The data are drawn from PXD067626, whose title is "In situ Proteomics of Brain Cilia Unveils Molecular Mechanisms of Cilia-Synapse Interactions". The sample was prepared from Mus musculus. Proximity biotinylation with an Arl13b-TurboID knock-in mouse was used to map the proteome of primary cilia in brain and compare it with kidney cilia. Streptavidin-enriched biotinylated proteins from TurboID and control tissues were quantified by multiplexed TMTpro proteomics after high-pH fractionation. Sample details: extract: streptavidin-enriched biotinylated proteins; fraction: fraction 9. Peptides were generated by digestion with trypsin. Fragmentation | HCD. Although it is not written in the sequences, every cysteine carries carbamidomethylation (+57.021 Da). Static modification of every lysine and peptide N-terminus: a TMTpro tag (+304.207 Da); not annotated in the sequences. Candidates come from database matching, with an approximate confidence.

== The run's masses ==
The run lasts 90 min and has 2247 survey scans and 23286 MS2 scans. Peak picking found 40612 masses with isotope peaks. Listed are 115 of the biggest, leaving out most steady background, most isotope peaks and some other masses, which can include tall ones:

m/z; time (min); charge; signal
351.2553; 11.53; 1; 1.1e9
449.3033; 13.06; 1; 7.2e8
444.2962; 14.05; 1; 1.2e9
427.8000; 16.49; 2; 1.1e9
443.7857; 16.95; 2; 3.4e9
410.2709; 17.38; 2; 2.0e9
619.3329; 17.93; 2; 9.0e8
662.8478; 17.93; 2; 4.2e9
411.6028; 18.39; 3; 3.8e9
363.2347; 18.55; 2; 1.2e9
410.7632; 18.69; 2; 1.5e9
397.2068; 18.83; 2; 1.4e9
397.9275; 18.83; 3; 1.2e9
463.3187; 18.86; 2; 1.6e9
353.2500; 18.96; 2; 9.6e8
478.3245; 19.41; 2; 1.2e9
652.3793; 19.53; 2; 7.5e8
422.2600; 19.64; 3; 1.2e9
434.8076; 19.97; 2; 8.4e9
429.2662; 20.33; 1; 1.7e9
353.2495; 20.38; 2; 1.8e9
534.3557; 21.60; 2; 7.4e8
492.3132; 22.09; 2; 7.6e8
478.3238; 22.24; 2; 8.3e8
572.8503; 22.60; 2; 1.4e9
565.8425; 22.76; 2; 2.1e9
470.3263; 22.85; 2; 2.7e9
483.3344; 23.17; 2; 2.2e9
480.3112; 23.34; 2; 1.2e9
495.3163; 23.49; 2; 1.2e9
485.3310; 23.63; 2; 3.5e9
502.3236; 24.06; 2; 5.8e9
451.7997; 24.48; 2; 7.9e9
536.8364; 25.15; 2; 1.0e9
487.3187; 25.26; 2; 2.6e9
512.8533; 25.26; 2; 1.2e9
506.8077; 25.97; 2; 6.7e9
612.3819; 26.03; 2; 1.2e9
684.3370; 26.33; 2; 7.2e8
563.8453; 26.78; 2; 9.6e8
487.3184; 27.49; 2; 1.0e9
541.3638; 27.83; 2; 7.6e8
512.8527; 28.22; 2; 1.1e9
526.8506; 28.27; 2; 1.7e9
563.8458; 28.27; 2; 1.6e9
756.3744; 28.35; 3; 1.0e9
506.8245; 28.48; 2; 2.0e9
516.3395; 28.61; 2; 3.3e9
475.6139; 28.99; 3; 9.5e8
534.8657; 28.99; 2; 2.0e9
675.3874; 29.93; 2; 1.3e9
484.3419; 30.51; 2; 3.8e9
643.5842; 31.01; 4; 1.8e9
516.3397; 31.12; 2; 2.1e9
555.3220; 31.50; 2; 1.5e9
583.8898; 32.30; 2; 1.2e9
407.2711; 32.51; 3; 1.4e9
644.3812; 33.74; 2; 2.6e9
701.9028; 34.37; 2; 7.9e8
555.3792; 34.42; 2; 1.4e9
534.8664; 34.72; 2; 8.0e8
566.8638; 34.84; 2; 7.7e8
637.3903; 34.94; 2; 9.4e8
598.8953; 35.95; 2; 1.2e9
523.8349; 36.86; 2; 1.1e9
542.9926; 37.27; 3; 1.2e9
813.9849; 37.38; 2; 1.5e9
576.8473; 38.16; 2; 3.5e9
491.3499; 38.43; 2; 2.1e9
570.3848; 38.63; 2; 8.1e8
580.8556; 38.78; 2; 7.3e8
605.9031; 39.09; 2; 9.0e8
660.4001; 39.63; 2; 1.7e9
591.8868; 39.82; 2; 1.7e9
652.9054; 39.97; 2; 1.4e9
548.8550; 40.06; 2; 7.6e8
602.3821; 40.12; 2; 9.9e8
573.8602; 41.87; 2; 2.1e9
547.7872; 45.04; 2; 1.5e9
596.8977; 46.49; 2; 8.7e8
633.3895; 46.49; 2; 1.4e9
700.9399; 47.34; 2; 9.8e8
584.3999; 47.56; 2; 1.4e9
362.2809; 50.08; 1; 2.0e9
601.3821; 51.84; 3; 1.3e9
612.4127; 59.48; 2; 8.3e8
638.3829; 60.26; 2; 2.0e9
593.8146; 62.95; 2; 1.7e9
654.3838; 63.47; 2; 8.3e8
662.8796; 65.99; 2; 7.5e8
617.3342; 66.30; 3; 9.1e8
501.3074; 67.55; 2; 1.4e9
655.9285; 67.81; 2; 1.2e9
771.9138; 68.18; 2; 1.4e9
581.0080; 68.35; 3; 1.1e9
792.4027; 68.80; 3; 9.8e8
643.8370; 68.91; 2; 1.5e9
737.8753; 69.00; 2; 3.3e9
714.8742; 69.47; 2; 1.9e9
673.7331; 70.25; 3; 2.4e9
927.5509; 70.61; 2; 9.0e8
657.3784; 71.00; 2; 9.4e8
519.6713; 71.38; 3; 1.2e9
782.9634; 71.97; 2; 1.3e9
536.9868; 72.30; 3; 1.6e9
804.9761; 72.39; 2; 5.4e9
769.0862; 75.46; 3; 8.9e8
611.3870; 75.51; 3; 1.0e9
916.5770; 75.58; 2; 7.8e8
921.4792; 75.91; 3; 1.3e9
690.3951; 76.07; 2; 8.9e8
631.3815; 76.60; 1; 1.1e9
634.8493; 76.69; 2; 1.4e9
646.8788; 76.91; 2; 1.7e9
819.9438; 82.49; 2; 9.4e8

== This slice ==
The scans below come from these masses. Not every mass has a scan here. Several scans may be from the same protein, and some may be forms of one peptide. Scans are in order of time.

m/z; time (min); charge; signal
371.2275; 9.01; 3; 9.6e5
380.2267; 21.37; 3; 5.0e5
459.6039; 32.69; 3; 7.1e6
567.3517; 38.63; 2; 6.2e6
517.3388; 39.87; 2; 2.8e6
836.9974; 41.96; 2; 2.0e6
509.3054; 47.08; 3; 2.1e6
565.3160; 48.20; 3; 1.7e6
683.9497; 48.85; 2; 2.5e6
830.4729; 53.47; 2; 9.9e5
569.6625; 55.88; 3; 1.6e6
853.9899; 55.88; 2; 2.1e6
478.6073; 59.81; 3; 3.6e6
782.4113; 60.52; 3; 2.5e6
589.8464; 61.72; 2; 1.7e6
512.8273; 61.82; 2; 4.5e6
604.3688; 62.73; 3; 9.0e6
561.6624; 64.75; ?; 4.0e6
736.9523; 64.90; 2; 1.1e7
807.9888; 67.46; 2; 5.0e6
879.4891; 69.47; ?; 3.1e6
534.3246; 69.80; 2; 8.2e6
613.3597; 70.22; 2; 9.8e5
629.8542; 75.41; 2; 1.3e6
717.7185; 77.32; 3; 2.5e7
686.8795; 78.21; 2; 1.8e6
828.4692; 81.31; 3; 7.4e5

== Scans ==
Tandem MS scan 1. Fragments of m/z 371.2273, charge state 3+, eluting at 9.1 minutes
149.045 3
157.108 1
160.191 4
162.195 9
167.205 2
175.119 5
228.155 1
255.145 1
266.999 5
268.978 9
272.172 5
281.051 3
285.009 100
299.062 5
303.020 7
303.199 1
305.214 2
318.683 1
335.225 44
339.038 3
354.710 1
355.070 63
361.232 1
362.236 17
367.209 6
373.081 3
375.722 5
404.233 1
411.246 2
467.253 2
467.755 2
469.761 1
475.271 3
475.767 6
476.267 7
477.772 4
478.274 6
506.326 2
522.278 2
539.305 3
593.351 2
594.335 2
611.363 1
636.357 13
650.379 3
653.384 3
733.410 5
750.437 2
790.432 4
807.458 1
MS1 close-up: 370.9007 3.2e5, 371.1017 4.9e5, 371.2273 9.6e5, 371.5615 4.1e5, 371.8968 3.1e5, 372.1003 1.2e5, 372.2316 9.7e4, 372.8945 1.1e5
What each peak is:
* 175.12 = y1 +R
* 272.17 = y2 +P
* 653.38 = y5 +PQR
* 750.44 = y6 +P
* 375.72 = y6++
* 362.24 = b1 +G
* 157.11 = y1-H2O
* 255.15 = y2-NH3
* 411.25 = y3-NH3
* 539.31 = y4-NH3
* 636.36 = y5-NH3
* 318.68 = y5-NH3++
* 733.41 = y6-NH3
* 367.21 = y6-NH3++
* 305.21 = intact tag
Peptide call: GPPQRPR [very high, 98%]
Source protein: Eukaryotic translation initiation factor 4B (Eif4b, Q8BGD9) (or a close relative)

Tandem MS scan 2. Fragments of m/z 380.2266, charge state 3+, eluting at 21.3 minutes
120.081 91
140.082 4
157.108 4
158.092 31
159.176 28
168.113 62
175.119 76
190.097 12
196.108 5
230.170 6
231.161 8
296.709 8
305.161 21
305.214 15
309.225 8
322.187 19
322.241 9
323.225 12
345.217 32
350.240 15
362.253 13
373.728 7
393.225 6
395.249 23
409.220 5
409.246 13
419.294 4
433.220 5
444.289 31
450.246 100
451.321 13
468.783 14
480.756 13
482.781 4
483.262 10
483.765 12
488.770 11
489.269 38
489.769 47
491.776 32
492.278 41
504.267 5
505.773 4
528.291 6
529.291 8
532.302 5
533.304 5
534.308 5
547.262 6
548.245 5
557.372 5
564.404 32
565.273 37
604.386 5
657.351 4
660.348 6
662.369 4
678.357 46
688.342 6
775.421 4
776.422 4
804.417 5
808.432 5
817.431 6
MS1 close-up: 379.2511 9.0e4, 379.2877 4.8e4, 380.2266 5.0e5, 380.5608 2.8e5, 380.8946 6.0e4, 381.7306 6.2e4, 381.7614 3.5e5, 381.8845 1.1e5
What each peak is:
* 175.12 = y1 +R
* 322.19 = y2 +F
* 393.23 = y3 +A
* 450.25 = y4 +G
* 565.27 = y5 +D
* 678.36 = y6 +L
* 231.16 = b1++ +R
* 345.22 = b3++ +LD
* 373.73 = b4++ +G
* 409.25 = b5++ +A
* 482.78 = b6++ +F
* 157.11 = y1-H2O
* 158.09 = y1-NH3
* 305.16 = y2-NH3
* 433.22 = y4-NH3
* 547.26 = y5-H2O
* 548.25 = y5-NH3
* 660.35 = y6-H2O
* 557.37 = b2-NH3
* 120.08 = imm F
* 305.21 = intact tag
Peptide call: RLDGAFR [very high, 99%]
Source protein: YTH domain-containing family protein 1 (Ythdf1, P59326)

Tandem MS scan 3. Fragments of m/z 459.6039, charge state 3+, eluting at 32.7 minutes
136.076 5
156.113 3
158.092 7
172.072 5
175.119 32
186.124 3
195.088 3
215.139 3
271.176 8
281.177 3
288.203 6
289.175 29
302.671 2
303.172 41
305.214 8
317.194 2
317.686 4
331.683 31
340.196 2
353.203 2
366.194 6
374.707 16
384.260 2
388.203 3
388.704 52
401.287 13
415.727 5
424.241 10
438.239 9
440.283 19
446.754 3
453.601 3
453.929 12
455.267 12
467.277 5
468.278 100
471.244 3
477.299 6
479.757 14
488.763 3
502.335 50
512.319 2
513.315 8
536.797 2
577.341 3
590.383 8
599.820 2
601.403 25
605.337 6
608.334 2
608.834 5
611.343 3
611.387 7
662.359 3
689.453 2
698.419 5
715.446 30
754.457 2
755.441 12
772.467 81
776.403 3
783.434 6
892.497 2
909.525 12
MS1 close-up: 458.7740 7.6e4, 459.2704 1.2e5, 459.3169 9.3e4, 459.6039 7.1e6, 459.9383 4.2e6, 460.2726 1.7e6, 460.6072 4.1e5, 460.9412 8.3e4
What each peak is:
* 175.12 = y1 +R
* 288.20 = y2 +L
* 401.29 = y3 +L
* 502.34 = y4 +T
* 601.40 = y5 +V
* 715.45 = y6 +N
* 772.47 = y7 +G
* 909.53 = y8 +H
* 455.27 = y8++
* 468.28 = b1 +Y
* 605.34 = b2 +H
* 303.17 = b2++
* 662.36 = b3 +G
* 331.68 = b3++
* 776.40 = b4 +N
* 388.70 = b4++
* 438.24 = b5++ +V
* 488.76 = b6++ +T
* 158.09 = y1-NH3
* 271.18 = y2-NH3
* 384.26 = y3-NH3
* 698.42 = y6-NH3
* 754.46 = y7-H2O
* 755.44 = y7-NH3
* 892.50 = y8-NH3
* 446.75 = y8-NH3++
* 479.76 = b6-H2O++
* 440.28 = a1
* 577.34 = a2
* 453.60 = prec-H2O+++
* 453.93 = prec-NH3+++
* 172.07 = internal-GN
* 195.09 = internal-HG
* 215.14 = internal-TL
* 136.08 = imm Y
* 305.21 = intact tag
Peptide call: YHGNVTLLR [very high, 99%]
Source protein: Fatty acid synthase (Fasn, P19096)

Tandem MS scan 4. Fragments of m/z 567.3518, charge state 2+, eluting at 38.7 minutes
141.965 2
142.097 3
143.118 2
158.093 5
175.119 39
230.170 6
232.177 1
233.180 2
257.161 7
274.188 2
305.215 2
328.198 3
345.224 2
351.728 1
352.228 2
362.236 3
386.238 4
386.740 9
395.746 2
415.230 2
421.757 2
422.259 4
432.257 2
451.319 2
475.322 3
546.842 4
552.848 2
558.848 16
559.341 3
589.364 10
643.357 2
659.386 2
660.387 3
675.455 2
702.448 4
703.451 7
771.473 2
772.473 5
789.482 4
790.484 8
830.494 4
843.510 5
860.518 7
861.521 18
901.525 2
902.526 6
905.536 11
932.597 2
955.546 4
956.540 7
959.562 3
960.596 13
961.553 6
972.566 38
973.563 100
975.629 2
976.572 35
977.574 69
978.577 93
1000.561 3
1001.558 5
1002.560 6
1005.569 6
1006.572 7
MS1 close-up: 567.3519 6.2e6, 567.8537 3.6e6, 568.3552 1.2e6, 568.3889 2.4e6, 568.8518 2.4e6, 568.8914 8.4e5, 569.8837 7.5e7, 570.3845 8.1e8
What each peak is:
* 175.12 = y1 +R
* 274.19 = y2 +V
* 345.22 = y3 +A
* 432.26 = y4 +S
* 659.39 = y6 +NI
* 772.47 = y7 +L
* 386.74 = y7++
* 362.24 = b1 +G
* 475.32 = b2 +L
* 589.36 = b3 +N
* 702.45 = b4 +I
* 789.48 = b5 +S
* 860.52 = b6 +A
* 158.09 = y1-NH3
* 257.16 = y2-NH3
* 328.20 = y3-NH3
* 415.23 = y4-NH3
* 771.47 = b5-H2O
* 305.22 = intact tag
Peptide call: GLNISAVR [very high, 99%]
Source protein: Eukaryotic translation initiation factor 4B (Eif4b, Q8BGD9)

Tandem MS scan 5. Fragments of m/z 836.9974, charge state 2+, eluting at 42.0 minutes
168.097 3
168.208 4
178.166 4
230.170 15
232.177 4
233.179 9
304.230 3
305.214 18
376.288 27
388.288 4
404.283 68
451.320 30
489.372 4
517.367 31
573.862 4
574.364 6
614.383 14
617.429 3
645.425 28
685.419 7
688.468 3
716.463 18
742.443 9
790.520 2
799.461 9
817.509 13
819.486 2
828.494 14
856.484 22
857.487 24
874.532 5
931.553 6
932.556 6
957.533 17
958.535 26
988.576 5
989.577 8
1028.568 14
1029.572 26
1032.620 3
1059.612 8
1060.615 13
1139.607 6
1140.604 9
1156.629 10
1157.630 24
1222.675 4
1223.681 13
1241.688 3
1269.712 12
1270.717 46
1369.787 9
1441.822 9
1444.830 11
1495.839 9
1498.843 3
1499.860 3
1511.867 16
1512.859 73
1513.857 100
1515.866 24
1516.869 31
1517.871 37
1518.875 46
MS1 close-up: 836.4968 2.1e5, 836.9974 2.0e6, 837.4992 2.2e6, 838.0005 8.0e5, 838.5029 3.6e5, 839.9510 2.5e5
What each peak is:
* 451.32 = y1 +K
* 614.38 = y2 +Y
* 685.42 = y3 +A
* 742.44 = y4 +G
* 799.46 = y5 +G
* 856.48 = y6 +G
* 957.53 = y7 +T
* 1028.57 = y8 +A
* 1156.63 = y9 +Q
* 1269.71 = y10 +I
* 404.28 = b1 +V
* 517.37 = b2 +I
* 645.43 = b3 +Q
* 716.46 = b4 +A
* 817.51 = b5 +T
* 874.53 = b6 +G
* 931.55 = b7 +G
* 988.58 = b8 +G
* 1059.61 = b9 +A
* 1222.68 = b10 +Y
* 1139.61 = y9-NH3
* 376.29 = a1
* 489.37 = a2
* 617.43 = a3
* 688.47 = a4
* 305.21 = intact tag
* 857.49 = y6 13C
* 932.56 = b7 13C
Peptide call: VIQATGGGAYK [very high, 99%]
Source protein: 4'-phosphopantetheine phosphatase (Pank4, Q80YV4)

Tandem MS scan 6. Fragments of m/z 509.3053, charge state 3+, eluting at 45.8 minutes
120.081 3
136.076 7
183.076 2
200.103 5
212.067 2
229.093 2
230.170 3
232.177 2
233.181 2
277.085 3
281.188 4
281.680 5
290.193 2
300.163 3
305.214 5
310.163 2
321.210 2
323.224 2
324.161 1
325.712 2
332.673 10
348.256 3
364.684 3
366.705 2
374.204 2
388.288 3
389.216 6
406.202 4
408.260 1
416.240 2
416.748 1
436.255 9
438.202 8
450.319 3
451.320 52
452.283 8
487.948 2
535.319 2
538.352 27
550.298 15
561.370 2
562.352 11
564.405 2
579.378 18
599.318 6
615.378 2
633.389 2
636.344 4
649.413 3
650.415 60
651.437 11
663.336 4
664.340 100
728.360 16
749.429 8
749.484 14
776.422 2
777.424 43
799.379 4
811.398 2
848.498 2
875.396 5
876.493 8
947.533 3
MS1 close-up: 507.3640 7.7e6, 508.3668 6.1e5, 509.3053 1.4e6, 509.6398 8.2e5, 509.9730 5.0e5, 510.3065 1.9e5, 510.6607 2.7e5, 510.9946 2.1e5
What each peak is:
* 451.32 = y1 +K
* 579.38 = y2 +Q
* 290.19 = y2++
* 650.42 = y3 +A
* 325.71 = y3++
* 749.48 = y4 +V
* 436.26 = b1 +M
* 550.30 = b2 +N
* 664.34 = b3 +N
* 777.42 = b4 +L
* 876.49 = b5 +V
* 947.53 = b6 +A
* 561.37 = y2-H2O
* 562.35 = y2-NH3
* 281.68 = y2-NH3++
* 633.39 = y3-NH3
* 408.26 = a1
* 636.34 = a3
* 749.43 = a4
* 848.50 = a5
* 200.10 = internal-AQ
* 229.09 = internal-NN
* 305.21 = intact tag
Peptide call: MNNLVAQK [very high, 99%]
Source protein: Hydroxyacyl-coenzyme A dehydrogenase, mitochondrial (Hadh, Q61425)

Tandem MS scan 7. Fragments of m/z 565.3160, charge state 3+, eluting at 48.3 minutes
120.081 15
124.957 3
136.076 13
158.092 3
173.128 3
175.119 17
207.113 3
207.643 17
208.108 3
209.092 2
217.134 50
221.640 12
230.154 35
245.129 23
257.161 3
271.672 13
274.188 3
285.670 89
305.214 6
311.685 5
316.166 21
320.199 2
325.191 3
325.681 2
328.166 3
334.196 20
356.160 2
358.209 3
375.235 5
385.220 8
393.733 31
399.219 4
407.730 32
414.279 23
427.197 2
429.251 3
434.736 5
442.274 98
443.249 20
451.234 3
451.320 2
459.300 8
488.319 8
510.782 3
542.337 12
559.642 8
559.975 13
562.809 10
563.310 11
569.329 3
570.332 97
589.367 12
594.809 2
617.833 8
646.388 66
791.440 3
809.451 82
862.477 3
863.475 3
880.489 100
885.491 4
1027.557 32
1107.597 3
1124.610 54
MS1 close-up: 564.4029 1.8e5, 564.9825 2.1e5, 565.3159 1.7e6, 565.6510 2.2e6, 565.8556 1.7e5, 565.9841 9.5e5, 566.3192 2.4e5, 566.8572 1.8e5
What each peak is:
* 175.12 = y1 +R
* 274.19 = y2 +V
* 375.24 = y3 +T
* 488.32 = y4 +L
* 589.37 = y5 +T
* 646.39 = y6 +G
* 809.45 = y7 +Y
* 880.49 = y8 +A
* 1027.56 = y9 +F
* 1124.61 = y10 +P
* 562.81 = y10++
* 442.27 = b1 +H
* 221.64 = b1++
* 570.33 = b2 +Q
* 285.67 = b2++
* 334.20 = b3++ +P
* 407.73 = b4++ +F
* 885.49 = b5 +A
* 443.25 = b5++
* 158.09 = y1-NH3
* 257.16 = y2-NH3
* 358.21 = y3-NH3
* 791.44 = y7-H2O
* 862.48 = y8-H2O
* 617.83 = y11-H2O++
* 325.19 = b3-H2O++
* 325.68 = b3-NH3++
* 399.22 = b4-NH3++
* 434.74 = b5-NH3++
* 594.81 = b8-H2O++
* 414.28 = a1
* 542.34 = a2
* 559.64 = prec-NH3+++
* 217.13 = internal-PF-CO
* 245.13 = internal-PF
* 316.17 = internal-PFA
* 120.08 = imm F
* 136.08 = imm Y
* 305.21 = intact tag
* 559.98 = prec-NH3+++ 13C
* 563.31 = y10++ 13C
* 863.48 = y8-H2O 13C
Peptide call: HQPFAYGTLTVR [very high, 99%]
Source protein: 4'-phosphopantetheine phosphatase (Pank4, Q80YV4)

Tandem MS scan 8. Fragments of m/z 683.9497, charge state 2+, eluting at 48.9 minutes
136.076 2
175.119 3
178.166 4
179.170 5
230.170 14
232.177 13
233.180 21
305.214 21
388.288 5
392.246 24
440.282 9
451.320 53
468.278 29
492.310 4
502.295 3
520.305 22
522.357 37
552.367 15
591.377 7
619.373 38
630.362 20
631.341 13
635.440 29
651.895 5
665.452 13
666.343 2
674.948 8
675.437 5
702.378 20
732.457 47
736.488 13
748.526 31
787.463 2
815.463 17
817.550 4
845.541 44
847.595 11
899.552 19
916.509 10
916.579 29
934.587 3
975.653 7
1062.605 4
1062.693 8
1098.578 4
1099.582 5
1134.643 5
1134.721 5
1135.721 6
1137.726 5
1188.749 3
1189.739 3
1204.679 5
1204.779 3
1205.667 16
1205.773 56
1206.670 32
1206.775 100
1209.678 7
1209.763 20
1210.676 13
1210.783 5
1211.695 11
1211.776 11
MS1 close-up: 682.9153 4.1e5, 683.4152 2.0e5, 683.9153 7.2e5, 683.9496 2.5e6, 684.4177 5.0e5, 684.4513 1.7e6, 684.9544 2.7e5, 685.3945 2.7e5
What each peak is:
* 451.32 = y1 +K
* 522.36 = y2 +A
* 635.44 = y3 +L
* 748.53 = y4 +L
* 847.60 = y5 +V
* 975.65 = y6 +Q
* 392.25 = b1 +S
* 520.31 = b2 +Q
* 619.37 = b3 +V
* 732.46 = b4 +L
* 845.54 = b5 +L
* 916.58 = b6 +A
* 502.30 = b2-H2O
* 899.55 = b6-NH3
* 492.31 = a2
* 591.38 = a3
* 817.55 = a5
* 674.95 = prec-H2O++
* 675.44 = prec-NH3++
* 305.21 = intact tag
Peptide call: SQVLLAK [very high, 98%]
Source protein: Tetratricopeptide repeat protein 21B (Ttc21b, Q0HA38)

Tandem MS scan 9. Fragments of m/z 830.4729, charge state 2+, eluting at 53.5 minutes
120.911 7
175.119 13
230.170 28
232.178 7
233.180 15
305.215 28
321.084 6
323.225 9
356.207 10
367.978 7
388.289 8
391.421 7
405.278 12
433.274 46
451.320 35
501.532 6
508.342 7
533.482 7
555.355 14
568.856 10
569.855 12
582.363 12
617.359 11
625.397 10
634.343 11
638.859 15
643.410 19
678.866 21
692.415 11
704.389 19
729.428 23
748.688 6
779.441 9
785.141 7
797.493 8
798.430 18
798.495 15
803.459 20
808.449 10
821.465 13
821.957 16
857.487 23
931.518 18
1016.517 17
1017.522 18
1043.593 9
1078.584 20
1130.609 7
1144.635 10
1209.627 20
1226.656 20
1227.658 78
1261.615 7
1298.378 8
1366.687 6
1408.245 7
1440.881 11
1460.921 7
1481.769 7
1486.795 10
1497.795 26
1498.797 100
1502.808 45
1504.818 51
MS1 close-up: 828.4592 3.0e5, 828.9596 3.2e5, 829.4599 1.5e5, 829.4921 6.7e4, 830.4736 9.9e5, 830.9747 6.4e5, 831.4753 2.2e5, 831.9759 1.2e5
What each peak is:
* 451.32 = y1 +K
* 582.36 = y2 +M
* 729.43 = y3 +F
* 857.49 = y4 +Q
* 1043.59 = y6 +SV
* 1144.64 = y7 +T
* 617.36 = b3 +PNT
* 704.39 = b4 +S
* 803.46 = b5 +V
* 931.52 = b6 +Q
* 1078.58 = b7 +F
* 1209.63 = b8 +M
* 821.47 = prec-H2O++
* 821.96 = prec-NH3++
* 305.22 = intact tag
Peptide call: PNTSVQFMK [very high, 99%]
Source protein: Fatty acid synthase (Fasn, P19096)

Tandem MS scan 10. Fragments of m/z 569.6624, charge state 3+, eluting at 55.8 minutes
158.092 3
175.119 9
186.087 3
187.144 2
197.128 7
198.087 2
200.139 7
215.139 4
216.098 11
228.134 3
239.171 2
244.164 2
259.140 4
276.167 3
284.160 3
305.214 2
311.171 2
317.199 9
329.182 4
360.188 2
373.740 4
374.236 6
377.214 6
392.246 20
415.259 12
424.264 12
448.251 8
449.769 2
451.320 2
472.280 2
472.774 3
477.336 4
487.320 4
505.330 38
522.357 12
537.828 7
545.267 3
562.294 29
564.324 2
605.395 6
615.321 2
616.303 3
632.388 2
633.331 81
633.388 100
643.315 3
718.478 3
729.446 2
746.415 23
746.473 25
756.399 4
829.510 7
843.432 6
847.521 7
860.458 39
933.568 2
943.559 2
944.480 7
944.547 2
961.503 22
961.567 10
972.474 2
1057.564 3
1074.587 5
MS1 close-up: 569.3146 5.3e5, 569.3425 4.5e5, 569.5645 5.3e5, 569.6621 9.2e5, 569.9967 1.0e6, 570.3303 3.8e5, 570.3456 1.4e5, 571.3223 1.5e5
What each peak is:
* 175.12 = y1 +R
* 276.17 = y2 +T
* 377.21 = y3 +T
* 448.25 = y4 +A
* 562.29 = y5 +N
* 633.33 = y6 +A
* 746.42 = y7 +I
* 860.46 = y8 +N
* 961.50 = y9 +T
* 1074.59 = y10 +I
* 392.25 = b1 +S
* 505.33 = b2 +L
* 633.39 = b3 +Q
* 746.47 = b4 +I
* 847.52 = b5 +T
* 961.57 = b6 +N
* 158.09 = y1-NH3
* 259.14 = y2-NH3
* 360.19 = y3-NH3
* 545.27 = y5-NH3
* 615.32 = y6-H2O
* 616.30 = y6-NH3
* 843.43 = y8-NH3
* 944.48 = y9-NH3
* 1057.56 = y10-NH3
* 487.32 = b2-H2O
* 729.45 = b4-NH3
* 829.51 = b5-H2O
* 943.56 = b6-H2O
* 477.34 = a2
* 605.40 = a3
* 718.48 = a4
* 933.57 = a6
* 186.09 = internal-AN
* 187.14 = internal-IT-CO
* 197.13 = internal-IT-H2O
* 198.09 = internal-TN-H2O
* 200.14 = internal-NI-CO
* 215.14 = internal-IT
* 216.10 = internal-TN
* 228.13 = internal-NI
* 311.17 = internal-ITN-H2O
* 329.18 = internal-ITN
* 305.21 = intact tag
Peptide call: SLQITNIANATTR [very high, 99%]
Source protein: Hydroxyacyl-coenzyme A dehydrogenase, mitochondrial (Hadh, Q61425)

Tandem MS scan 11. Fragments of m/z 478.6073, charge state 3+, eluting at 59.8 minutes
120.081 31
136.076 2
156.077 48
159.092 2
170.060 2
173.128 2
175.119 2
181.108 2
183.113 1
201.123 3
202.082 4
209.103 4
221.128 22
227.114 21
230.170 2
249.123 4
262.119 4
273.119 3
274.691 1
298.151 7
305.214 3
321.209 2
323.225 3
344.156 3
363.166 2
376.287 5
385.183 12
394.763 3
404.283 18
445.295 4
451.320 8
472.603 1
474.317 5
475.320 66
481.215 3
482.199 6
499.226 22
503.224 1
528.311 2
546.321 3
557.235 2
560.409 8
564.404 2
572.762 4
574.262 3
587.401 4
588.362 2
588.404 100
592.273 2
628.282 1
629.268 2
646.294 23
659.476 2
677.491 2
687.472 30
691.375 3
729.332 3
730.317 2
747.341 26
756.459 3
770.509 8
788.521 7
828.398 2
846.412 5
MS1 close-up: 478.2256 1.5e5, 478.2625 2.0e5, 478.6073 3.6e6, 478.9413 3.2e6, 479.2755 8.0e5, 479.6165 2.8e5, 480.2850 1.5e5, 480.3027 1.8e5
What each peak is:
* 156.08 = y1 +H
* 227.11 = y2 +A
* 298.15 = y3 +A
* 385.18 = y4 +S
* 499.23 = y5 +N
* 646.29 = y6 +F
* 747.34 = y7 +T
* 846.41 = y8 +V
* 404.28 = b1 +V
* 475.32 = b2 +A
* 588.40 = b3 +L
* 687.47 = b4 +V
* 788.52 = b5 +T
* 209.10 = y2-H2O
* 481.22 = y5-H2O
* 482.20 = y5-NH3
* 628.28 = y6-H2O
* 629.27 = y6-NH3
* 729.33 = y7-H2O
* 730.32 = y7-NH3
* 828.40 = y8-H2O
* 770.51 = b5-H2O
* 376.29 = a1
* 560.41 = a3
* 659.48 = a4
* 472.60 = prec-H2O+++
* 173.13 = internal-VT-CO
* 183.11 = internal-VT-H2O
* 201.12 = internal-VT
* 202.08 = internal-NS
* 221.13 = internal-TF-CO
* 249.12 = internal-TF
* 262.12 = internal-FN
* 273.12 = internal-NSA
* 344.16 = internal-NSAA
* 363.17 = internal-TFN
* 120.08 = imm F
* 305.21 = intact tag
Peptide call: VALVTFNSAAH [very high, 99%]
Source protein: Cullin-associated NEDD8-dissociated protein 1 (Cand1, Q6ZQ38)

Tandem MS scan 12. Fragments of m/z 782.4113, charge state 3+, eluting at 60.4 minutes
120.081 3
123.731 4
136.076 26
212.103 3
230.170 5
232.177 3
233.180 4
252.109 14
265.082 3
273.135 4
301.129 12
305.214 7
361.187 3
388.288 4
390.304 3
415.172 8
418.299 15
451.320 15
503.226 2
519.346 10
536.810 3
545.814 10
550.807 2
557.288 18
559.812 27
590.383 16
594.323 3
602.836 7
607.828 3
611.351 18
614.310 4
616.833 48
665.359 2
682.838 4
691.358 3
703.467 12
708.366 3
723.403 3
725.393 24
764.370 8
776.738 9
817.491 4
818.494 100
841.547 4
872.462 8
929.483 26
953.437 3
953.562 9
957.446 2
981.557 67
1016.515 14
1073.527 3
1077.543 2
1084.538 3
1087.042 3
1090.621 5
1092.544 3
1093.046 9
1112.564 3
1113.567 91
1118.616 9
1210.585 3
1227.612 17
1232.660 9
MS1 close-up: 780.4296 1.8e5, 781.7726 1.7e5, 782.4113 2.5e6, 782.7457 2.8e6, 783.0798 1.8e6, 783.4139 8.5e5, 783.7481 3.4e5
What each peak is:
* 451.32 = y1 +K
* 611.35 = y2 +C
* 725.39 = y3 +N
* 872.46 = y4 +F
* 929.48 = y5 +G
* 1016.52 = y6 +S
* 1113.57 = y7 +P
* 557.29 = y7++
* 1227.61 = y8 +N
* 614.31 = y8++
* 682.84 = y9++ +H
* 764.37 = y10++ +Y
* 418.30 = b1 +L
* 519.35 = b2 +T
* 590.38 = b3 +A
* 703.47 = b4 +L
* 818.49 = b5 +D
* 981.56 = b6 +Y
* 1118.62 = b7 +H
* 559.81 = b7++
* 1232.66 = b8 +N
* 616.83 = b8++
* 665.36 = b9++ +P
* 594.32 = y2-NH3
* 708.37 = y3-NH3
* 1210.59 = y8-NH3
* 550.81 = b7-H2O++
* 607.83 = b8-H2O++
* 390.30 = a1
* 953.56 = a6
* 1090.62 = a7
* 776.74 = prec-NH3+++
* 212.10 = internal-NP
* 252.11 = internal-HN
* 273.14 = internal-YH-CO
* 301.13 = internal-YH
* 415.17 = internal-YHN
* 503.23 = internal-PSGFN
* 120.08 = imm F
* 136.08 = imm Y
* 305.21 = intact tag
Peptide call: LTALDYHNPSGFNCK [very high, 99%]
Source protein: RNA transcription, translation and transport factor protein (RTRAF, Q9CQE8)

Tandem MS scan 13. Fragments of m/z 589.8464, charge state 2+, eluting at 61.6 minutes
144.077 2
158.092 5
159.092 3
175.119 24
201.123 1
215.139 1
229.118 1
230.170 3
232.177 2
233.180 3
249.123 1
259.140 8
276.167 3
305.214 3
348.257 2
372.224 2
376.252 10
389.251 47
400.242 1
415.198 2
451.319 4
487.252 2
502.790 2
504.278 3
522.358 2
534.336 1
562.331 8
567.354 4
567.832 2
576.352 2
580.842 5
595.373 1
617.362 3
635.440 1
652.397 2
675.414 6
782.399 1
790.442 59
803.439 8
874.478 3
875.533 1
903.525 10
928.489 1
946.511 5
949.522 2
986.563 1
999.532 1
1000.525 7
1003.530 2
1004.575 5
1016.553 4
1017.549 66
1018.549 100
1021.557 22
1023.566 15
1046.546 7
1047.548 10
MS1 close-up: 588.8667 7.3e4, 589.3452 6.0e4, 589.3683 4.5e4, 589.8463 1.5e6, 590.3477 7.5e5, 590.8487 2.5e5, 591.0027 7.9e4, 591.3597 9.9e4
What each peak is:
* 175.12 = y1 +R
* 276.17 = y2 +T
* 389.25 = y3 +I
* 504.28 = y4 +D
* 617.36 = y5 +L
* 803.44 = y6 +W
* 376.25 = b1 +A
* 562.33 = b2 +W
* 675.41 = b3 +L
* 790.44 = b4 +D
* 903.53 = b5 +I
* 1004.58 = b6 +T
* 158.09 = y1-NH3
* 259.14 = y2-NH3
* 372.22 = y3-NH3
* 487.25 = y4-NH3
* 986.56 = b6-H2O
* 348.26 = a1
* 534.34 = a2
* 875.53 = a5
* 580.84 = prec-H2O++
* 201.12 = internal-LD-CO
* 215.14 = internal-IT
* 229.12 = internal-LD
* 415.20 = internal-WLD
* 159.09 = imm W
* 305.21 = intact tag
Peptide call: AWLDITR [very high, 99%]
Source protein: Tetratricopeptide repeat protein 21B (Ttc21b, Q0HA38)

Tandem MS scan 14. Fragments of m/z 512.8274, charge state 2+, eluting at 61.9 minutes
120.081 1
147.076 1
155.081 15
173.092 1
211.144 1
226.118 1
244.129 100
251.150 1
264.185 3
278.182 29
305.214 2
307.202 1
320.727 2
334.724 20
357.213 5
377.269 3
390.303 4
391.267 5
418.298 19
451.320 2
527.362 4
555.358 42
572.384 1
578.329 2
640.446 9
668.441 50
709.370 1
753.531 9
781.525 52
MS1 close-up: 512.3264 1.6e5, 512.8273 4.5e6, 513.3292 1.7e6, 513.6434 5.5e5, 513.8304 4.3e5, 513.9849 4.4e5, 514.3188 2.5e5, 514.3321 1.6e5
What each peak is:
* 147.08 = y2 +GA
* 244.13 = y3 +P
* 357.21 = y4 +L
* 418.30 = b1 +L
* 555.36 = b2 +H
* 668.44 = b3 +L
* 781.53 = b4 +L
* 391.27 = b4++
* 226.12 = y3-H2O
* 390.30 = a1
* 527.36 = a2
* 640.45 = a3
* 753.53 = a4
* 155.08 = internal-PG
* 211.14 = internal-LP
* 251.15 = internal-HL
* 305.21 = intact tag
Peptide call: LHLLPGA [very high, 98%]
Source protein: Rabphilin-3A (Rph3a, P47708) (or a close relative)

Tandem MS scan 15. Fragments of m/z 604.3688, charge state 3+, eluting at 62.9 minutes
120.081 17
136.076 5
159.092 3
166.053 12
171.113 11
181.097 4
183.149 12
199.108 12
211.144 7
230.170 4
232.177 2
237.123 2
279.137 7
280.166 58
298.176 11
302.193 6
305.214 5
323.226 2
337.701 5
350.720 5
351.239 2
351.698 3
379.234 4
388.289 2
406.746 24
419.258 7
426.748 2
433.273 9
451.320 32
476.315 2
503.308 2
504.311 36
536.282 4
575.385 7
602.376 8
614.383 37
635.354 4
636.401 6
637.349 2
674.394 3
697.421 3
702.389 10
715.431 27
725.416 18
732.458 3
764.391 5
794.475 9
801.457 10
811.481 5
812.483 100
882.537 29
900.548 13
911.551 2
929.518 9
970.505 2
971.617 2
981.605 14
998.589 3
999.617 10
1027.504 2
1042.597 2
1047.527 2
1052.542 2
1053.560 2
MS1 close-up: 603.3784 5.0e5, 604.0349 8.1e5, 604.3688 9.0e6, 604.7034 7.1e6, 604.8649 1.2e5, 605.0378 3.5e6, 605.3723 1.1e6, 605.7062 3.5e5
What each peak is:
* 451.32 = y1 +K
* 614.38 = y2 +Y
* 715.43 = y3 +T
* 812.48 = y4 +P
* 406.75 = y4++
* 911.55 = y5 +V
* 998.59 = y6 +S
* 433.27 = b1 +Q
* 504.31 = b2 +A
* 900.55 = b6
* 999.62 = b7 +V
* 697.42 = y3-H2O
* 794.48 = y4-H2O
* 882.54 = b6-H2O
* 981.61 = b7-H2O
* 476.32 = a2
* 575.39 = a3
* 971.62 = a7
* 171.11 = internal-AV
* 181.10 = internal-PT-H2O
* 183.15 = internal-PI-CO
* 199.11 = internal-PT
* 211.14 = internal-PI
* 280.17 = internal-PIS-H2O
* 298.18 = internal-PIS
* 136.08 = imm Y
* 305.21 = intact tag
Peptide call: QAVPISVPTYK [very high, 99%]
Source protein: Sorting nexin-27 (Snx27, Q3UHD6)

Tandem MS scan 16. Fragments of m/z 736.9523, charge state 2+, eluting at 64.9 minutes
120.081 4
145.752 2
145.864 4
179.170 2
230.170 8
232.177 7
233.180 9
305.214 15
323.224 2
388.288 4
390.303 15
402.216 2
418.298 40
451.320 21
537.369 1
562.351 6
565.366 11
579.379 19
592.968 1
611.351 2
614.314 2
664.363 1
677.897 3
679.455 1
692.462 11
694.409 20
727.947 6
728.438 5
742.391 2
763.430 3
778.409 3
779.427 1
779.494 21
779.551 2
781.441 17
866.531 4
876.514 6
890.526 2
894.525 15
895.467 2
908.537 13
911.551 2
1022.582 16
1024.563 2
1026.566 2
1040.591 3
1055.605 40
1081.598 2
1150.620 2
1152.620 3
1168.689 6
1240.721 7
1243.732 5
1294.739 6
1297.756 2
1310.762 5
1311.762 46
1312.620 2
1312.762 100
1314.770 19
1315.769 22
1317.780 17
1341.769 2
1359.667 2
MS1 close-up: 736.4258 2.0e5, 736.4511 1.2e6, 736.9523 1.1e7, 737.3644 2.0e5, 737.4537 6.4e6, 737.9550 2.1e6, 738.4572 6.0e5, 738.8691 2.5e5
What each peak is:
* 451.32 = y1 +K
* 579.38 = y2 +Q
* 692.46 = y3 +I
* 779.49 = y4 +S
* 908.54 = y5 +E
* 1055.61 = y6 +F
* 418.30 = b1 +I
* 565.37 = b2 +F
* 694.41 = b3 +E
* 781.44 = b4 +S
* 894.53 = b5 +I
* 1022.58 = b6 +Q
* 562.35 = y2-NH3
* 890.53 = y5-H2O
* 763.43 = b4-H2O
* 876.51 = b5-H2O
* 390.30 = a1
* 537.37 = a2
* 866.53 = a5
* 727.95 = prec-H2O++
* 728.44 = prec-NH3++
* 120.08 = imm F
* 305.21 = intact tag
Peptide call: IFESIQK [very high, 98%]
Source protein: Cullin-associated NEDD8-dissociated protein 1 (Cand1, Q6ZQ38) (or a close relative)

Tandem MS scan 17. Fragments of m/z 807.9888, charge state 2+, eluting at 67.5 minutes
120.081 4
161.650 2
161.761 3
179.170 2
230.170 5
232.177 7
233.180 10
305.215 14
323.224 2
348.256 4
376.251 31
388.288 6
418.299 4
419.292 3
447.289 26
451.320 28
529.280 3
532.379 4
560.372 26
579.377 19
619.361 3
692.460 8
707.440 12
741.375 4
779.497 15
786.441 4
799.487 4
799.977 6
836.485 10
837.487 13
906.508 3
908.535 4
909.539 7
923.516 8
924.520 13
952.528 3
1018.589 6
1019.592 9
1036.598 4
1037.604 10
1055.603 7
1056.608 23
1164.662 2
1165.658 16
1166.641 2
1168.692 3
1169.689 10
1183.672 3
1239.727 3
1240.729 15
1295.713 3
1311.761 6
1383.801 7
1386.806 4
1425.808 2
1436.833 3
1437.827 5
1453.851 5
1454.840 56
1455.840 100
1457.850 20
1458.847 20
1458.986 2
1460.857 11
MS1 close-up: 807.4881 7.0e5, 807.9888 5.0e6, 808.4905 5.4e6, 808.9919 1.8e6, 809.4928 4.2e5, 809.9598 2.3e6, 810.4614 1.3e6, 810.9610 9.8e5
Relative to scan 16, the neutral mass is about 142.07 Da heavier. Shared peaks include scan 16's y1, y2, y3, y4, y5 and y6. Moved by the same mass: scan 16's b1 to 560.37 (b3 here), b2 to 707.44 (b4 here), b3 to 836.49 (b5 here), b4 to 923.52 (b6 here), b5 to 1036.60 (b7 here).
What each peak is:
* 451.32 = y1 +K
* 579.38 = y2 +Q
* 692.46 = y3 +I
* 779.50 = y4 +S
* 908.54 = y5 +E
* 1055.60 = y6 +F
* 1168.69 = y7 +I
* 1239.73 = y8 +A
* 376.25 = b1 +A
* 447.29 = b2 +A
* 560.37 = b3 +I
* 707.44 = b4 +F
* 836.49 = b5 +E
* 923.52 = b6 +S
* 1036.60 = b7 +I
* 1164.66 = b8 +Q
* 1037.60 = y6-H2O
* 1018.59 = b7-H2O
* 348.26 = a1
* 419.29 = a2
* 532.38 = a3
* 120.08 = imm F
* 305.22 = intact tag
Peptide call: AAIFESIQK [very high, 99%]
Source protein: Cullin-associated NEDD8-dissociated protein 1 (Cand1, Q6ZQ38)

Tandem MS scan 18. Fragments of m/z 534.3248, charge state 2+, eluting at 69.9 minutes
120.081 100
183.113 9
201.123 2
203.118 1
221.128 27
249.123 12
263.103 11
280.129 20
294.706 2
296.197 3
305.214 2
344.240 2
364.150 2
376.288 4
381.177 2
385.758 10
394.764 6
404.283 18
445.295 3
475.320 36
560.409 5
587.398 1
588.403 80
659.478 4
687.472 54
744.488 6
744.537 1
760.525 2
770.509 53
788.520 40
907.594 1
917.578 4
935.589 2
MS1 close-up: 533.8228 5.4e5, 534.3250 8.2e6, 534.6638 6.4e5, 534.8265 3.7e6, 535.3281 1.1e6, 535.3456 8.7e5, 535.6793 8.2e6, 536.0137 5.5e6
Relative to scan 11, this peptide measures about 366.17 Da lighter. Recurring here: scan 11's b1, b2, b3, b4 and b5. Shifted by that mass: scan 11's y6 to 280.13 (y2 here), y7 to 381.18 (y3 here).
What each peak is:
* 280.13 = y2 +FN
* 381.18 = y3 +T
* 404.28 = b1 +V
* 475.32 = b2 +A
* 588.40 = b3 +L
* 687.47 = b4 +V
* 788.52 = b5 +T
* 935.59 = b6 +F
* 263.10 = y2-NH3
* 364.15 = y3-NH3
* 770.51 = b5-H2O
* 917.58 = b6-H2O
* 376.29 = a1
* 560.41 = a3
* 659.48 = a4
* 760.53 = a5
* 907.59 = a6
* 183.11 = internal-VT-H2O
* 201.12 = internal-VT
* 221.13 = internal-TF-CO
* 249.12 = internal-TF
* 120.08 = imm F
* 305.21 = intact tag
Peptide call: VALVTFN [very high, 99%]
Source protein: Cullin-associated NEDD8-dissociated protein 1 (Cand1, Q6ZQ38)

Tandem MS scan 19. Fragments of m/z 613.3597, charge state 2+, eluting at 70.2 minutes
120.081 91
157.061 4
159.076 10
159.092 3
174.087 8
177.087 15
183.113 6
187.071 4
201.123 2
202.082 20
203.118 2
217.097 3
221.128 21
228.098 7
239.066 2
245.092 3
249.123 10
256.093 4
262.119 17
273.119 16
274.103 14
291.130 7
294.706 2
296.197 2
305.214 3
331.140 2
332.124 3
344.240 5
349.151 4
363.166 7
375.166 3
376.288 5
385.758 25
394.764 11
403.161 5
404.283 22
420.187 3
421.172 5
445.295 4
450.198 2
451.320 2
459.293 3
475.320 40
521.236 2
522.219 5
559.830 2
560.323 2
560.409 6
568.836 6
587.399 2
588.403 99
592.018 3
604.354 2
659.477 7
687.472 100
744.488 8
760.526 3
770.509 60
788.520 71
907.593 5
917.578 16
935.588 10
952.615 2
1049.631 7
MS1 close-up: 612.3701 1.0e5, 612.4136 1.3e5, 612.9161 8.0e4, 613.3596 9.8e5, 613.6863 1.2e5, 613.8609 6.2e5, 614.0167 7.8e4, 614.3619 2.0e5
Compared with scan 18, this peptide measures about 158.07 Da heavier. The peaks in common include scan 18's b1, b2, b3, b4, b5 and b6.
What each peak is:
* 177.09 = y2 +SA
* 291.13 = y3 +N
* 404.28 = b1 +V
* 475.32 = b2 +A
* 588.40 = b3 +L
* 687.47 = b4 +V
* 788.52 = b5 +T
* 935.59 = b6 +F
* 1049.63 = b7 +N
* 159.08 = y2-H2O
* 273.12 = y3-H2O
* 274.10 = y3-NH3
* 420.19 = y4-H2O
* 421.17 = y4-NH3
* 521.24 = y5-H2O
* 522.22 = y5-NH3
* 770.51 = b5-H2O
* 917.58 = b6-H2O
* 376.29 = a1
* 560.41 = a3
* 659.48 = a4
* 760.53 = a5
* 907.59 = a6
* 604.35 = prec-H2O++
* 174.09 = internal-NS-CO
* 183.11 = internal-VT-H2O
* 201.12 = internal-VT
* 202.08 = internal-NS
* 221.13 = internal-TF-CO
* 249.12 = internal-TF
* 262.12 = internal-FN
* 331.14 = internal-FNS-H2O
* 349.15 = internal-FNS
* 363.17 = internal-TFN
* 450.20 = internal-TFNS
* 120.08 = imm F
* 305.21 = intact tag
Peptide call: VALVTFNSA [very high, 99%]
Source protein: Cullin-associated NEDD8-dissociated protein 1 (Cand1, Q6ZQ38)

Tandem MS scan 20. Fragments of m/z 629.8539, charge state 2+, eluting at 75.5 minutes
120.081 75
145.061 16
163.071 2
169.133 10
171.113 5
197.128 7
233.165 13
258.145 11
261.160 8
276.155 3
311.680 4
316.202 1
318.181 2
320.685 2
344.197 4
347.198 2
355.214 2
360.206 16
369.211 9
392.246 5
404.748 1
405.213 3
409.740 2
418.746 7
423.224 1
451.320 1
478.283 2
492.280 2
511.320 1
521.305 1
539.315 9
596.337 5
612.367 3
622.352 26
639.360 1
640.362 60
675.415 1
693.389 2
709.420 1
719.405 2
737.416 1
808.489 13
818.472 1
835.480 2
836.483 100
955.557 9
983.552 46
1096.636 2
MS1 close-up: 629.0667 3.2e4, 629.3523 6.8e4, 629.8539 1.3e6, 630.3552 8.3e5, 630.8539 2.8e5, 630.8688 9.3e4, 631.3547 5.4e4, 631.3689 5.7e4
What each peak is:
* 163.07 = y2 +GS
* 276.16 = y3 +L
* 423.22 = y4 +F
* 392.25 = b1 +S
* 539.32 = b2 +F
* 640.36 = b3 +T
* 737.42 = b4 +P
* 836.48 = b5 +V
* 983.55 = b6 +F
* 1096.64 = b7 +L
* 145.06 = y2-H2O
* 258.15 = y3-H2O
* 405.21 = y4-H2O
* 521.31 = b2-H2O
* 622.35 = b3-H2O
* 719.41 = b4-H2O
* 818.47 = b5-H2O
* 511.32 = a2
* 612.37 = a3
* 709.42 = a4
* 808.49 = a5
* 955.56 = a6
* 169.13 = internal-PV-CO
* 171.11 = internal-LG
* 197.13 = internal-PV
* 233.17 = internal-FL-CO
* 261.16 = internal-FL
* 318.18 = internal-FLG
* 344.20 = internal-PVF
* 120.08 = imm F
Peptide call: SFTPVFLGS [very high, 99%]
Source protein: Elongation factor G, mitochondrial (Gfm1, Q8K0D5)

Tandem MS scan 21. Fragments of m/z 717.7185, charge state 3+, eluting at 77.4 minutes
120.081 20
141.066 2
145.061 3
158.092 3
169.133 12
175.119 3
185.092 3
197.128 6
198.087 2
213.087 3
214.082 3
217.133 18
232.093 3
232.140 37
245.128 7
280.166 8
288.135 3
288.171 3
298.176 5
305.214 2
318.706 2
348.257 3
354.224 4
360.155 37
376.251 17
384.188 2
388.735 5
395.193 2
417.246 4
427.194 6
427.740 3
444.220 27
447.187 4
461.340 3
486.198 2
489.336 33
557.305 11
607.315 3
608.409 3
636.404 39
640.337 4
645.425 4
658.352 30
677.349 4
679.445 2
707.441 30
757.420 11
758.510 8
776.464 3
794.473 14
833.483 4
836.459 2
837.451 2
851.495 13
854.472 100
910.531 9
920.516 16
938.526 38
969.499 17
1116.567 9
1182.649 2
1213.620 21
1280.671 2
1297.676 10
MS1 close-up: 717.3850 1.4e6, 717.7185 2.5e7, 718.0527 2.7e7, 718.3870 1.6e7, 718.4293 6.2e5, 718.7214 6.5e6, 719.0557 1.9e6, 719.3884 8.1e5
What each peak is:
* 175.12 = y1 +R
* 232.14 = y2 +G
* 444.22 = y4 +PD
* 557.31 = y5 +L
* 658.35 = y6 +T
* 757.42 = y7 +V
* 854.47 = y8 +P
* 427.74 = y8++
* 969.50 = y9 +D
* 1116.57 = y10 +F
* 1213.62 = y11 +P
* 607.32 = y11++
* 376.25 = b1 +A
* 489.34 = b2 +I
* 636.40 = b3 +F
* 707.44 = b4 +A
* 794.47 = b5 +S
* 851.50 = b6 +G
* 938.53 = b7 +S
* 1182.65 = b9 +PF
* 1297.68 = b10 +D
* 158.09 = y1-NH3
* 427.19 = y4-NH3
* 640.34 = y6-H2O
* 836.46 = y8-H2O
* 837.45 = y8-NH3
* 776.46 = b5-H2O
* 833.48 = b6-H2O
* 920.52 = b7-H2O
* 348.26 = a1
* 461.34 = a2
* 608.41 = a3
* 679.45 = a4
* 910.53 = a7
* 145.06 = internal-SG
* 169.13 = internal-PV-CO
* 185.09 = internal-SP
* 197.13 = internal-PV
* 213.09 = internal-DP
* 214.08 = internal-SGS-H2O
* 217.13 = internal-PF-CO
* 232.09 = internal-SGS
* 245.13 = internal-PF
* 280.17 = internal-PVT-H2O
* 298.18 = internal-PVT
* 360.16 = internal-PFD
* 447.19 = internal-SPFD
* 120.08 = imm F
* 305.21 = intact tag
Peptide call: AIFASGSPFDPVTLPDGR [very high, 99%]
Source protein: NADP-dependent malic enzyme (Me1, P06801)

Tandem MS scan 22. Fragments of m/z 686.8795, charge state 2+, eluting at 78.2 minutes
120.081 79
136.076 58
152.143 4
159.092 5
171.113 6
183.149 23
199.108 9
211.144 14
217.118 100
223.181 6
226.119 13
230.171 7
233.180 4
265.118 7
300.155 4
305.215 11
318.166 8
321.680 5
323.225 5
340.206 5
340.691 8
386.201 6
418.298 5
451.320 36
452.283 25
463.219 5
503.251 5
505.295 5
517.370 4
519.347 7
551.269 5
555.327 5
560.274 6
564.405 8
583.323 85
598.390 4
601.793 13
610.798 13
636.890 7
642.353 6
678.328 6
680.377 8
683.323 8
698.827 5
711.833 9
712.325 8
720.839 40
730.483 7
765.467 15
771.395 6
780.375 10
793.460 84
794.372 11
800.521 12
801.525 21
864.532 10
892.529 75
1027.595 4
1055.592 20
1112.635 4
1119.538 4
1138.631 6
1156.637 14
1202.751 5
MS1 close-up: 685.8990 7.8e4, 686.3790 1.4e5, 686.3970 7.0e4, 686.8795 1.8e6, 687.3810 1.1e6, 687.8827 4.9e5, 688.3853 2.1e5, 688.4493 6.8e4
What each peak is:
* 217.12 = y2 +PT
* 318.17 = y3 +T
* 452.28 = b1 +F
* 583.32 = b2 +M
* 680.38 = b3 +P
* 793.46 = b4 +I
* 892.53 = b5 +V
* 1055.59 = b6 +Y
* 1156.64 = b7 +T
* 199.11 = y2-H2O
* 300.16 = y3-H2O
* 463.22 = y4-H2O
* 1138.63 = b7-H2O
* 555.33 = a2
* 765.47 = a4
* 864.53 = a5
* 1027.60 = a6
* 183.15 = internal-PI-CO
* 211.14 = internal-PI
* 265.12 = internal-YT
* 120.08 = imm F
* 136.08 = imm Y
* 305.22 = intact tag
Peptide call: FMPIVYTPT [very high, 99%]
Source protein: NADP-dependent malic enzyme (Me1, P06801) (or a close relative)

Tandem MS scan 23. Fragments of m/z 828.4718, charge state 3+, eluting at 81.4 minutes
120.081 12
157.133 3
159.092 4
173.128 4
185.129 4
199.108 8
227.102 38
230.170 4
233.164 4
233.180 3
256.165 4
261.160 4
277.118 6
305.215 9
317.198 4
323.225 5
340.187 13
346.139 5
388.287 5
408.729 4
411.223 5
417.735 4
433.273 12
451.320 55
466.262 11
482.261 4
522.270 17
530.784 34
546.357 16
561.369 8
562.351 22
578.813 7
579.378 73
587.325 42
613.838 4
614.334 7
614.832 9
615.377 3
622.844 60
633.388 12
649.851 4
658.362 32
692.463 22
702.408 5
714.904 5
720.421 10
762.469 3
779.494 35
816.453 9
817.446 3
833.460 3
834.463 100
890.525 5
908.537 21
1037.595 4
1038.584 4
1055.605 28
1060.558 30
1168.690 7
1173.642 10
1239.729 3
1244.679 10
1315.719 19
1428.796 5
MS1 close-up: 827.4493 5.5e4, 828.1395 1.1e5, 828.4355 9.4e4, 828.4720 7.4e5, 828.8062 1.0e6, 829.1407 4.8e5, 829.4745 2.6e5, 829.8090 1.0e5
Relative to scan 17, the neutral mass is about 868.43 Da heavier. Recurring here: that scan's y1, y2, y3, y4, y5, y6, y7 and y8. Moved by the same mass: that scan's b1 to 1244.68 (b9 here), b2 to 1315.72 (b10 here), b3 to 1428.80 (b11 here).
What each peak is:
* 451.32 = y1 +K
* 579.38 = y2 +Q
* 692.46 = y3 +I
* 779.49 = y4 +S
* 908.54 = y5 +E
* 1055.61 = y6 +F
* 1168.69 = y7 +I
* 1239.73 = y8 +A
* 433.27 = b1 +Q
* 546.36 = b2 +I
* 633.39 = b3 +S
* 720.42 = b4 +S
* 834.46 = b5 +N
* 1060.56 = b7 +PE
* 1173.64 = b8 +L
* 1244.68 = b9 +A
* 1315.72 = b10 +A
* 1428.80 = b11 +I
* 561.37 = y2-H2O
* 562.35 = y2-NH3
* 762.47 = y4-NH3
* 890.53 = y5-H2O
* 1037.60 = y6-H2O
* 1038.58 = y6-NH3
* 615.38 = b3-H2O
* 702.41 = b4-H2O
* 816.45 = b5-H2O
* 157.13 = internal-LA-CO
* 185.13 = internal-LA
* 199.11 = internal-PE-CO
* 227.10 = internal-PE
* 233.16 = internal-IF-CO
* 256.17 = internal-LAA
* 261.16 = internal-IF
* 277.12 = internal-FE
* 340.19 = internal-PEL
* 411.22 = internal-PELA
* 482.26 = internal-PELAA
* 120.08 = imm F
* 305.22 = intact tag
Peptide call: QISSNPELAAIFESIQK [very high, 99%]
Source protein: Cullin-associated NEDD8-dissociated protein 1 (Cand1, Q6ZQ38)

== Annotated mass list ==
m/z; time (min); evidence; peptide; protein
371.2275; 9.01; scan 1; GPPQRPR; Eif4b (or a close relative)
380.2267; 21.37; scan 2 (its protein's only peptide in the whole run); RLDGAFR; Ythdf1 (rests on one peptide)
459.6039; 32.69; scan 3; YHGNVTLLR; Fasn
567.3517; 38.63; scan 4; GLNISAVR; Eif4b
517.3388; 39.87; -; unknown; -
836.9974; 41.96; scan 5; VIQATGGGAYK; Pank4
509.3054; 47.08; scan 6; MNNLVAQK; Hadh
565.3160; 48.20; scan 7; HQPFAYGTLTVR; Pank4
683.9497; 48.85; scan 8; SQVLLAK; Ttc21b
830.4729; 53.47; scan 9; PNTSVQFMK; Fasn
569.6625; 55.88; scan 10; SLQITNIANATTR; Hadh
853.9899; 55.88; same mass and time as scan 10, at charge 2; SLQITNIANATTR; Hadh
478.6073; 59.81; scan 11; VALVTFNSAAH; Cand1
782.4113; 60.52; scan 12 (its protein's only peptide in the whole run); LTALDYHNPSGFNCK; RTRAF (rests on one peptide)
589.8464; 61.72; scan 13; AWLDITR; Ttc21b
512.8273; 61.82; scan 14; LHLLPGA; Rph3a (or a close relative)
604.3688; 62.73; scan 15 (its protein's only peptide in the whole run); QAVPISVPTYK; Snx27 (rests on one peptide)
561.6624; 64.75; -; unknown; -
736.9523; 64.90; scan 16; IFESIQK; Cand1 (or a close relative)
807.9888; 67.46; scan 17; AAIFESIQK; Cand1
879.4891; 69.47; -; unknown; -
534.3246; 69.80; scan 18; VALVTFN; Cand1
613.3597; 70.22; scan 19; VALVTFNSA; Cand1
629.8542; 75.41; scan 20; SFTPVFLGS; Gfm1
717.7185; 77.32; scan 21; AIFASGSPFDPVTLPDGR; Me1
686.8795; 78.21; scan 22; FMPIVYTPT; Me1 (or a close relative)
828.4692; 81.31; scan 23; QISSNPELAAIFESIQK; Cand1

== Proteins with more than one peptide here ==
- Scans 1 and 4: 2 peptides of Eukaryotic translation initiation factor 4B (Eif4b, Q8BGD9). These scans cover residues 118-125 and 327-333 of its 611 residues. 1 of the peptides could also come from a close relative.
- Scans 3 and 9: 2 peptides of Fatty acid synthase (Fasn, P19096). These scans cover residues 194-202 and 2432-2440 of its 2504 residues.
- Scans 5 and 7: 2 peptides of 4'-phosphopantetheine phosphatase (Pank4, Q80YV4). These scans cover residues 119-129 and 493-504 of its 820 residues.
- Scans 6 and 10: 2 peptides of Hydroxyacyl-coenzyme A dehydrogenase, mitochondrial (Hadh, Q61425). These scans cover residues 150-162 and 293-300 of its 314 residues.
- Scans 8 and 13: 2 peptides of Tetratricopeptide repeat protein 21B (Ttc21b, Q0HA38). These scans cover residues 149-155 and 832-838 of its 1315 residues.
- Scans 11, 16, 17, 18, 19 and 23: 6 peptides of Cullin-associated NEDD8-dissociated protein 1 (Cand1, Q6ZQ38). These scans cover residues 1025-1035 and 1201-1217 of its 1230 residues. 1 of the peptides could also come from a close relative.
- Scans 21 and 22: 2 peptides of NADP-dependent malic enzyme (Me1, P06801). These scans cover residues 97-105 and 428-445 of its 572 residues. 1 of the peptides could also come from a close relative.